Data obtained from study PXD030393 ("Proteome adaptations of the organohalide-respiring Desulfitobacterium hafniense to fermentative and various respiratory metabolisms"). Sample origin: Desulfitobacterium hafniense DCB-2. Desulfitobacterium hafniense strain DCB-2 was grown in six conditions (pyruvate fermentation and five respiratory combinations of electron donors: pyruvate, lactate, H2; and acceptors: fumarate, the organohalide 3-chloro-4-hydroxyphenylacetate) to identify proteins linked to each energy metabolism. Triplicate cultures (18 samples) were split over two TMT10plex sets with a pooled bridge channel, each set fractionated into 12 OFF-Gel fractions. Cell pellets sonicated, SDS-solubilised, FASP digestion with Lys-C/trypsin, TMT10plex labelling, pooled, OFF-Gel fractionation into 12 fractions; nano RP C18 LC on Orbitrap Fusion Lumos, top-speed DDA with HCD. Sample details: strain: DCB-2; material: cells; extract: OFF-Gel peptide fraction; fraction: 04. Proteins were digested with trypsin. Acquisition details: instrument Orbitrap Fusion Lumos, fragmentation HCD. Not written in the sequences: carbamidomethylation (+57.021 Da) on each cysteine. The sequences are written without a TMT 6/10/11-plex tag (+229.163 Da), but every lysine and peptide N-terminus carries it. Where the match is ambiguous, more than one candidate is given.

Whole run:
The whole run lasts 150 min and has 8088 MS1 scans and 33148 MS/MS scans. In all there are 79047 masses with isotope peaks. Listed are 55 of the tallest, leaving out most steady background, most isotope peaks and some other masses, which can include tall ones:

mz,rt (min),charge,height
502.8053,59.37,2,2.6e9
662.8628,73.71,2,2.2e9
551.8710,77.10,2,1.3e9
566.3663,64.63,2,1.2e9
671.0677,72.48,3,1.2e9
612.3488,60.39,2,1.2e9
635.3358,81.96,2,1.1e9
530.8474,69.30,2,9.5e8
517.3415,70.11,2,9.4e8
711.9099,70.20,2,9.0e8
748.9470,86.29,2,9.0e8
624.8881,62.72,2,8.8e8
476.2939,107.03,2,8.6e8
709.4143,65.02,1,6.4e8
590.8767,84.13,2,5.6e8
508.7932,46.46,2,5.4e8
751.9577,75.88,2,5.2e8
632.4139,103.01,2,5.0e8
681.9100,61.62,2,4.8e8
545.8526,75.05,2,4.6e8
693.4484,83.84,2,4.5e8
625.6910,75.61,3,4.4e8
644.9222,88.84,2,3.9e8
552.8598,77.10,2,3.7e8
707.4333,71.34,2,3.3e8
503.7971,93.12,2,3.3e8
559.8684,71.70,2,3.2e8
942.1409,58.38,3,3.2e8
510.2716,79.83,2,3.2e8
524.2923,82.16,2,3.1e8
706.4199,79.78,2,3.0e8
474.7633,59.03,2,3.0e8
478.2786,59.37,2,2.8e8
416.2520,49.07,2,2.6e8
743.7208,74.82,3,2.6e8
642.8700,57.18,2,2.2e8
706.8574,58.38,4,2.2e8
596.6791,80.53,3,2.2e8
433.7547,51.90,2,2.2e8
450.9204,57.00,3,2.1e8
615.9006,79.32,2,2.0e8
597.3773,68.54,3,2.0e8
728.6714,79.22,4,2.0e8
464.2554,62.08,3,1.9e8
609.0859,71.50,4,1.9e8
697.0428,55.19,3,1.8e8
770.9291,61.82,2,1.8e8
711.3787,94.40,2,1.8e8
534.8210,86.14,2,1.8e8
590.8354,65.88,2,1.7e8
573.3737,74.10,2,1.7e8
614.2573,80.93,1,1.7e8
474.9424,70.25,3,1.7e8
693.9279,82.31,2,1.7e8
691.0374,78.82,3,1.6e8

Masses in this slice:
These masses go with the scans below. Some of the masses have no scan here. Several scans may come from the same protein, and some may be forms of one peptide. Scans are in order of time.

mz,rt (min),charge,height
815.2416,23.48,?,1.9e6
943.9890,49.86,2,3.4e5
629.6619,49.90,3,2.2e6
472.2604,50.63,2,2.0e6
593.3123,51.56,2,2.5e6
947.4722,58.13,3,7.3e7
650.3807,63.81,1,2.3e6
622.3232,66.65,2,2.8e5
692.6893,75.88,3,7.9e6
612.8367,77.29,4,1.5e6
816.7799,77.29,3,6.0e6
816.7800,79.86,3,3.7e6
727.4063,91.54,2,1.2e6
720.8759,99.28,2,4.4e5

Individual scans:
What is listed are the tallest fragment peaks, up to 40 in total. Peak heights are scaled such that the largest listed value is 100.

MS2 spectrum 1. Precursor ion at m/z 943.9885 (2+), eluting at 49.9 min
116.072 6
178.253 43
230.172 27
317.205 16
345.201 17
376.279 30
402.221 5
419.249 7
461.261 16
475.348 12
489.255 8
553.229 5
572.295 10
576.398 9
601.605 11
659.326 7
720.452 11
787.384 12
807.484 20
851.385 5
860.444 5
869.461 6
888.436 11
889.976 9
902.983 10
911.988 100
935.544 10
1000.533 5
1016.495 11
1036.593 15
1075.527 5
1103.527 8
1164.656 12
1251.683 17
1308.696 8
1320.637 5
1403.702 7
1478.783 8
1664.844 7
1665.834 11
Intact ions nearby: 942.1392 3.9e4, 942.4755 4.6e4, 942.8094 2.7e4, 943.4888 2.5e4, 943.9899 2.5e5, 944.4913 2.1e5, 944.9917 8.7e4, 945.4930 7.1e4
Rank 1: DGSM[Oxidation]SQTQSGSTVK
Probability: 99%
Competing matches: none
Source protein: Protease 1 (P15636, Achromobacter lyticus), a common contaminant
Fragment matches: 376.279 y1, 475.348 y2, 576.398 y3, 720.452 y5, 807.484 y6, 935.544 y7, 1036.593 y8, 1164.656 y9, 1251.683 y10, 345.201 b1, 402.221 b2, 489.255 b3, 851.385 b6, 1478.783 y13-CH4SO, 572.295 b4-CH4SO, 659.326 b5-CH4SO, 787.384 b6-CH4SO, 888.436 b7-CH4SO, 1016.495 b8-CH4SO, 1103.527 b9-CH4SO, 317.205 a1, 461.261 a3, 911.988 parent-CH4SO++, 230.172 intact tag

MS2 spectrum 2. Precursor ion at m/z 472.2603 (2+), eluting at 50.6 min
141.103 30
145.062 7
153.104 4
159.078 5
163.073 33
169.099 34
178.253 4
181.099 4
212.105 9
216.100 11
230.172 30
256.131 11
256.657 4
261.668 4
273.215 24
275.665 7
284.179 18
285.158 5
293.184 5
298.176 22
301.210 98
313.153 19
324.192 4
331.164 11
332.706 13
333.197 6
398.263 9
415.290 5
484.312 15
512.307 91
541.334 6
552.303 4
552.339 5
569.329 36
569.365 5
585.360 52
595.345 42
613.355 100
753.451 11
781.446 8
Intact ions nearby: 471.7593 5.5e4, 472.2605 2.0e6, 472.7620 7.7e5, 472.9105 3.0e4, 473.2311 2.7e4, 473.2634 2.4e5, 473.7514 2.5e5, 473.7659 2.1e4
Rank 1: APNTPASG
Probability: 95%
Competing matches: none
Source protein: Protease 1 (P15636, Achromobacter lyticus), a common contaminant
Fragment matches: 163.073 y2, 331.164 y4, 301.210 b1, 398.263 b2, 512.307 b3, 613.355 b4, 781.446 b6, 145.062 y2-H2O, 216.100 y3-H2O, 313.153 y4-H2O, 595.345 b4-H2O, 273.215 a1, 484.312 a3, 585.360 a4, 753.451 a6, 141.103 int. PA-CO, 159.078 int. AS, 169.099 int. PA, 212.105 int. PN, 256.131 int. PAS, 230.172 intact tag

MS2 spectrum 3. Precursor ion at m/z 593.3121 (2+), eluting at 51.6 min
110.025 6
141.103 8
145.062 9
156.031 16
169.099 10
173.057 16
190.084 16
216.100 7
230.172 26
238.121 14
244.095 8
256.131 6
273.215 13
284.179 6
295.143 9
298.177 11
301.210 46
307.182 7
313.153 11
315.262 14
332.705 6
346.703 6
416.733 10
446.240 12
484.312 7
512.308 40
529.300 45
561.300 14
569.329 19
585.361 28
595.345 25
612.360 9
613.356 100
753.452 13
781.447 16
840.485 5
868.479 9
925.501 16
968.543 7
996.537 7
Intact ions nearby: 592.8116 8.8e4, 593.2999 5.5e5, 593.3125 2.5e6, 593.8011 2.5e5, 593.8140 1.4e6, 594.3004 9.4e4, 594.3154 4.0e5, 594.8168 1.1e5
Against scan 2, this peptide measures about 242.10 Da heavier. The peaks in common include scan 2's b1, b3, b4 and b6.
Rank 1: APNTPASGANG
Probability: 99%
Competing matches: none
Source protein: Protease 1 (P15636, Achromobacter lyticus), a common contaminant
Fragment matches: 190.084 y2, 301.210 b1, 512.308 b3, 613.356 b4, 781.447 b6, 868.479 b7, 925.501 b8, 996.537 b9, 173.057 y2-NH3, 244.095 y3-NH3, 595.345 b4-H2O, 273.215 a1, 484.312 a3, 585.361 a4, 753.452 a6, 840.485 a7, 968.543 a9, 141.103 int. PA-CO, 145.062 int. SG, 169.099 int. PA, 216.100 int. NT, 238.121 int. PAS-H2O, 256.131 int. PAS, 295.143 int. PNT-H2O, 313.153 int. PNT, 230.172 intact tag

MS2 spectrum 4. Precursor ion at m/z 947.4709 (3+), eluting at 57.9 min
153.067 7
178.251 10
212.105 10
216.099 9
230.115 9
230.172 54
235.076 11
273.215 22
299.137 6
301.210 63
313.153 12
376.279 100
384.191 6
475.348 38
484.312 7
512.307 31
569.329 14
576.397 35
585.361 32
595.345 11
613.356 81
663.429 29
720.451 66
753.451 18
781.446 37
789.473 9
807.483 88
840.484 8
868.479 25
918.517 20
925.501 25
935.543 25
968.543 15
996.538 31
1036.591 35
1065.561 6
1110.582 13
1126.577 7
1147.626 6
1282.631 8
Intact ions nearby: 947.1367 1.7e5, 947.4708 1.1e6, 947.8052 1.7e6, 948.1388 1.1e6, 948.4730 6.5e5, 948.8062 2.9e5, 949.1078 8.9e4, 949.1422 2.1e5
Rank 1: unknown

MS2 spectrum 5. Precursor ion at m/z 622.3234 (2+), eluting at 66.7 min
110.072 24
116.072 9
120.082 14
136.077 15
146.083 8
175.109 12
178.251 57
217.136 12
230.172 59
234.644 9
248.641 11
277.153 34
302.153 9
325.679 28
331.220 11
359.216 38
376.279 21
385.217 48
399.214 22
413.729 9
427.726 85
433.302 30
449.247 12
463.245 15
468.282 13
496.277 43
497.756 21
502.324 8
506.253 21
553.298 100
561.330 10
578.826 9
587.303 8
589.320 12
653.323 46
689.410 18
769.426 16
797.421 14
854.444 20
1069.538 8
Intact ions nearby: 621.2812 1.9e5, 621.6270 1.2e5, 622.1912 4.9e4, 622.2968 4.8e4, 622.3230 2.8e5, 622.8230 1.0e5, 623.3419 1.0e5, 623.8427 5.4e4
Rank 1: EHGPFGASGVG
Probability: 99%
Competing matches: none
Source protein: Aldehyde oxidase and xanthine dehydrogenase molybdopterin binding (Dhaf_3146, B8G1B6)
Fragment matches: 175.109 y2, 359.216 b1, 496.277 b2, 553.298 b3, 797.421 b5, 399.214 b5++, 854.444 b6, 427.726 b6++, 463.245 b7++, 1069.538 b9, 497.756 b8-H2O++, 331.220 a1, 468.282 a2, 769.426 a5, 302.153 int. GPF, 110.072 imm H, 120.082 imm F, 230.172 intact tag

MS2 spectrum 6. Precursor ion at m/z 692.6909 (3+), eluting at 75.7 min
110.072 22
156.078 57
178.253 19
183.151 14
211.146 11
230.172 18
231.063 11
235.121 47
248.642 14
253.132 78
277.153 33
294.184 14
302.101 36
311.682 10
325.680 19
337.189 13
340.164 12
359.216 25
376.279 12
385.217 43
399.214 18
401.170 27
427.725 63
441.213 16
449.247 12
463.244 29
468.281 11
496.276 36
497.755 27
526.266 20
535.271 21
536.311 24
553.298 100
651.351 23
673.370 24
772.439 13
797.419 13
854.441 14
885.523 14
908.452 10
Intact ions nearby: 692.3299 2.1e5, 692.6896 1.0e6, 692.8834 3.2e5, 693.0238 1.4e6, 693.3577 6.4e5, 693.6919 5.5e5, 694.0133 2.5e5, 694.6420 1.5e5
Against scan 5, this peptide measures about 832.42 Da heavier. Recurring here: that scan's b1, b2, b3, b5, b5++, b6, b6++ and b7++.
Rank 1: EHGPFGASGVGEAPLTSPH
Probability: 99%
Competing matches: none
Source protein: Aldehyde oxidase and xanthine dehydrogenase molybdopterin binding (Dhaf_3146, B8G1B6)
Fragment matches: 156.078 y1, 253.132 y2, 340.164 y3, 441.213 y4, 651.351 y6, 908.452 y9, 359.216 b1, 496.276 b2, 248.642 b2++, 553.298 b3, 277.153 b3++, 325.680 b4++, 797.419 b5, 399.214 b5++, 854.441 b6, 427.725 b6++, 463.244 b7++, 535.271 b9++, 235.121 y2-H2O, 497.755 b8-H2O++, 526.266 b9-H2O++, 468.281 a2, 183.151 int. PL-CO, 211.146 int. PL, 110.072 imm H, 230.172 intact tag

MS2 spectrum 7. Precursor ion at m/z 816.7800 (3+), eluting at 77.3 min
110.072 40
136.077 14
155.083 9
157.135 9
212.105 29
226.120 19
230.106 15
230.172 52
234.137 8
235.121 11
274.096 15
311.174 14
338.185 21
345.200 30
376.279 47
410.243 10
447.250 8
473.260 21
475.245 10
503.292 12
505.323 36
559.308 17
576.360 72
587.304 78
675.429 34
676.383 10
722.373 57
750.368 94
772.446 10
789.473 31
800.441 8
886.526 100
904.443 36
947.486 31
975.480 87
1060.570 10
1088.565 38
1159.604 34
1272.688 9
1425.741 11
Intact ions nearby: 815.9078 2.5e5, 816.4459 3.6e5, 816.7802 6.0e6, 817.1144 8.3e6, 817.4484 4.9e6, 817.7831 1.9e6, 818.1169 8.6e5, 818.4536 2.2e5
Rank 1: DQNYPGAIAIH[Oxidation]HPNVAEK
Probability: 60%
Competing matches: DQNYPGAIAIHH[Oxidation]PNVAEK (prob. 15%)
These differ only in where the modification sits.
Source protein: Protease 1 (P15636, Achromobacter lyticus), a common contaminant, if the peptide is right
Fragment matches (best match): 376.279 y1, 505.323 y2, 576.360 y3, 675.429 y4, 789.473 y5, 886.526 y6, 345.200 b1, 473.260 b2, 587.304 b3, 750.368 b4, 904.443 b6, 975.480 b7, 1088.565 b8, 1159.604 b9, 1272.688 b10, 1425.741 b11, 772.446 y5-NH3, 503.292 y7-H2O++, 559.308 a3, 722.373 a4, 947.486 a7, 1060.570 a8, 155.083 int. PG, 212.105 int. PN, 226.120 int. PGA, 235.121 int. HP, 311.174 int. PNV, 338.185 int. AIH[Oxidation], 410.243 int. PGAIA, 475.245 int. AIH[Oxidation]H, 110.072 imm H, 136.077 imm Y, 230.172 intact tag

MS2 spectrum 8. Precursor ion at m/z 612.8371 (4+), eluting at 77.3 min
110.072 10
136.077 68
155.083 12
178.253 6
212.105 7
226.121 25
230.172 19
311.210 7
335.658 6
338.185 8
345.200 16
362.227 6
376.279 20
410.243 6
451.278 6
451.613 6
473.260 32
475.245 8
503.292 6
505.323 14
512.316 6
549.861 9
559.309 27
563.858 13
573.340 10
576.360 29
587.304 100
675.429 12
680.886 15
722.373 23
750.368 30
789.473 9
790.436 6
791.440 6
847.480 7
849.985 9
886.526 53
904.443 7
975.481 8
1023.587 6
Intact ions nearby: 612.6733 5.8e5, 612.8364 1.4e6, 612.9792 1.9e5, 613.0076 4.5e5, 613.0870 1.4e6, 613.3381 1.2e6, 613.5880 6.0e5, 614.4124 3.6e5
Rank 1: DQNYPGAIAIH[Oxidation]HPNVAEK
Probability: 65%
Competing matches: DQNYPGAIAIHH[Oxidation]PNVAEK (prob. 5%)
These differ only in where the modification sits.
Source protein: Protease 1 (P15636, Achromobacter lyticus), a common contaminant, if the peptide is right
Fragment matches (best match): 376.279 y1, 505.323 y2, 576.360 y3, 675.429 y4, 789.473 y5, 886.526 y6, 1023.587 y7, 680.886 y10++, 849.985 y14++, 345.200 b1, 473.260 b2, 587.304 b3, 750.368 b4, 904.443 b6, 975.481 b7, 503.292 y7-H2O++, 559.309 a3, 722.373 a4, 155.083 int. PG, 212.105 int. PN, 226.121 int. PGA, 338.185 int. AIH[Oxidation], 410.243 int. PGAIA, 475.245 int. AIH[Oxidation]H, 110.072 imm H, 136.077 imm Y, 230.172 intact tag

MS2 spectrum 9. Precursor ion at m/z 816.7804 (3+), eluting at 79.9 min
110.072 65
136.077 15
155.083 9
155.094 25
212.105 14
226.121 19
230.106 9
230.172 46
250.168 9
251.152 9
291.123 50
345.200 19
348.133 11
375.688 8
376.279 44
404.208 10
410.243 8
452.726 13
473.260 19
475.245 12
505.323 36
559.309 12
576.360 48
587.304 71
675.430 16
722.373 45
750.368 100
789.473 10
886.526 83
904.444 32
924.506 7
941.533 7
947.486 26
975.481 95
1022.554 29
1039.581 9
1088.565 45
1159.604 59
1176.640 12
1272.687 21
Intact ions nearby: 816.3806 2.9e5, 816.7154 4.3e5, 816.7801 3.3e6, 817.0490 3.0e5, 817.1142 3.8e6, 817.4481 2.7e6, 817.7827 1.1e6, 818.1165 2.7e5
Rank 1: DQNYPGAIAIHH[Oxidation]PNVAEK
Probability: 70%
Competing matches: none
Source protein: Protease 1 (P15636, Achromobacter lyticus), a common contaminant, if the peptide is right
Fragment matches: 376.279 y1, 505.323 y2, 576.360 y3, 675.430 y4, 789.473 y5, 886.526 y6, 1039.581 y7, 1176.640 y8, 345.200 b1, 473.260 b2, 587.304 b3, 750.368 b4, 904.444 b6, 975.481 b7, 1088.565 b8, 1159.604 b9, 1272.687 b10, 1022.554 y7-NH3, 559.309 a3, 722.373 a4, 947.486 a7, 155.083 int. PG, 212.105 int. PN, 226.121 int. PGA, 251.152 int. IH, 291.123 int. HH[Oxidation], 404.208 int. IHH[Oxidation], 410.243 int. PGAIA, 475.245 int. AIHH[Oxidation], 110.072 imm H, 136.077 imm Y, 230.172 intact tag

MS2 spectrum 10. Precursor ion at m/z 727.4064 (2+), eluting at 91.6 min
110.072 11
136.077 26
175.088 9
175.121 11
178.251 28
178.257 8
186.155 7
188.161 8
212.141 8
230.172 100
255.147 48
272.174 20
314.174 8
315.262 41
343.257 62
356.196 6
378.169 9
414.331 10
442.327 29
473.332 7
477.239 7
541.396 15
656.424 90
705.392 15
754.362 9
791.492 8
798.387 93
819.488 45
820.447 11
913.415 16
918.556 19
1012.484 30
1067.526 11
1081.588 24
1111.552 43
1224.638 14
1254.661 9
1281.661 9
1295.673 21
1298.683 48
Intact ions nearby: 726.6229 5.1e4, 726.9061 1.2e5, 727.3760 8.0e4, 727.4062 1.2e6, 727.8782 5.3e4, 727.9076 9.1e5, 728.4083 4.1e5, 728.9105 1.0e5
Rank 1: LVVDYVM[Dioxidation]TPR
Probability: 90%
Competing matches: none
Source protein: Aldehyde oxidase and xanthine dehydrogenase molybdopterin binding (Dhaf_3146, B8G1B6)
Fragment matches: 175.121 y1, 272.174 y2, 798.387 y6, 913.415 y7, 1012.484 y8, 1111.552 y9, 343.257 b1, 442.327 b2, 541.396 b3, 656.424 b4, 819.488 b5, 918.556 b6, 1081.588 b7, 255.147 y2-NH3, 356.196 y3-NH3, 315.262 a1, 414.331 a2, 791.492 a5, 314.174 int. VVD, 378.169 int. VDY, 477.239 int. VVDY, 136.077 imm Y, 230.172 intact tag

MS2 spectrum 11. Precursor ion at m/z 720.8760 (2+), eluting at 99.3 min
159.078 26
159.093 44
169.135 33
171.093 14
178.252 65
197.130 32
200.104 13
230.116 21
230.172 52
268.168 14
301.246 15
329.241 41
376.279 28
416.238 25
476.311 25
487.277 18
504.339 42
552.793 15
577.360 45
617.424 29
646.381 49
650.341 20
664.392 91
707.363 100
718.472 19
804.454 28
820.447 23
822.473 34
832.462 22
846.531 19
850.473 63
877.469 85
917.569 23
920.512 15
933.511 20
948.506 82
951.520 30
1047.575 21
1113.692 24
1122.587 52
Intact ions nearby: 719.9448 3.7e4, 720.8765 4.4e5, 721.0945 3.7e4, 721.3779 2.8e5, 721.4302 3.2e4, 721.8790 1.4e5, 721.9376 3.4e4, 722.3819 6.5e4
Rank 1: VFTSWTGGGAAAS
Probability: 99%
Competing matches: none
Source protein: Protease 1 (P15636, Achromobacter lyticus), a common contaminant
Fragment matches: 329.241 b1, 476.311 b2, 577.360 b3, 664.392 b4, 850.473 b5, 951.520 b6, 1122.587 b9, 159.078 y2-H2O, 230.116 y3-H2O, 646.381 b4-H2O, 832.462 b5-H2O, 933.511 b6-H2O, 301.246 a1, 822.473 a5, 200.104 int. GAA, 159.093 imm W, 230.172 intact tag

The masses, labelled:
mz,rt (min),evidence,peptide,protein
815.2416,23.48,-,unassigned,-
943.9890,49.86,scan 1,DGSM[Oxidation]SQTQSGSTVK,"Protease 1 (P15636) of Achromobacter lyticus, a contaminant"
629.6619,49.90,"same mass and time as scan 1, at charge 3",DGSM[Oxidation]SQTQSGSTVK,"Protease 1 (P15636) of Achromobacter lyticus, a contaminant"
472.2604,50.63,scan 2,APNTPASG,"Protease 1 (P15636) of Achromobacter lyticus, a contaminant"
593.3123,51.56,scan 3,APNTPASGANG,"Protease 1 (P15636) of Achromobacter lyticus, a contaminant"
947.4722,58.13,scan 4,unassigned,-
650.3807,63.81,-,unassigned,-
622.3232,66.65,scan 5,EHGPFGASGVG,Aldehyde oxidase and xanthine dehydrogenase molybdopterin binding (B8G1B6)
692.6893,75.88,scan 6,EHGPFGASGVGEAPLTSPH,Aldehyde oxidase and xanthine dehydrogenase molybdopterin binding (B8G1B6)
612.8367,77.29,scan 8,DQNYPGAIAIH[Oxidation]HPNVAEK (uncertain),"Protease 1 (P15636) of Achromobacter lyticus, a contaminant, if the peptide is right"
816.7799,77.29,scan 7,DQNYPGAIAIH[Oxidation]HPNVAEK (uncertain),"Protease 1 (P15636) of Achromobacter lyticus, a contaminant, if the peptide is right"
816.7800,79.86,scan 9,DQNYPGAIAIHH[Oxidation]PNVAEK (uncertain),"Protease 1 (P15636) of Achromobacter lyticus, a contaminant, if the peptide is right"
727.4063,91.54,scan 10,LVVDYVM[Dioxidation]TPR,Aldehyde oxidase and xanthine dehydrogenase molybdopterin binding (B8G1B6)
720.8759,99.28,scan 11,VFTSWTGGGAAAS,"Protease 1 (P15636) of Achromobacter lyticus, a contaminant"

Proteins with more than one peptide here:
- Scans 1, 2, 3 and 11: 4 peptides of Protease 1 (P15636, Achromobacter lyticus), a common contaminant. These scans cover residues 287-311 and 435-447 of its 653 residues. Scans 7, 8 and 9 may belong here too.
- Scans 5, 6 and 10: 3 peptides of Aldehyde oxidase and xanthine dehydrogenase molybdopterin binding (Dhaf_3146, B8G1B6). These scans cover residues 849-877 of its 910 residues.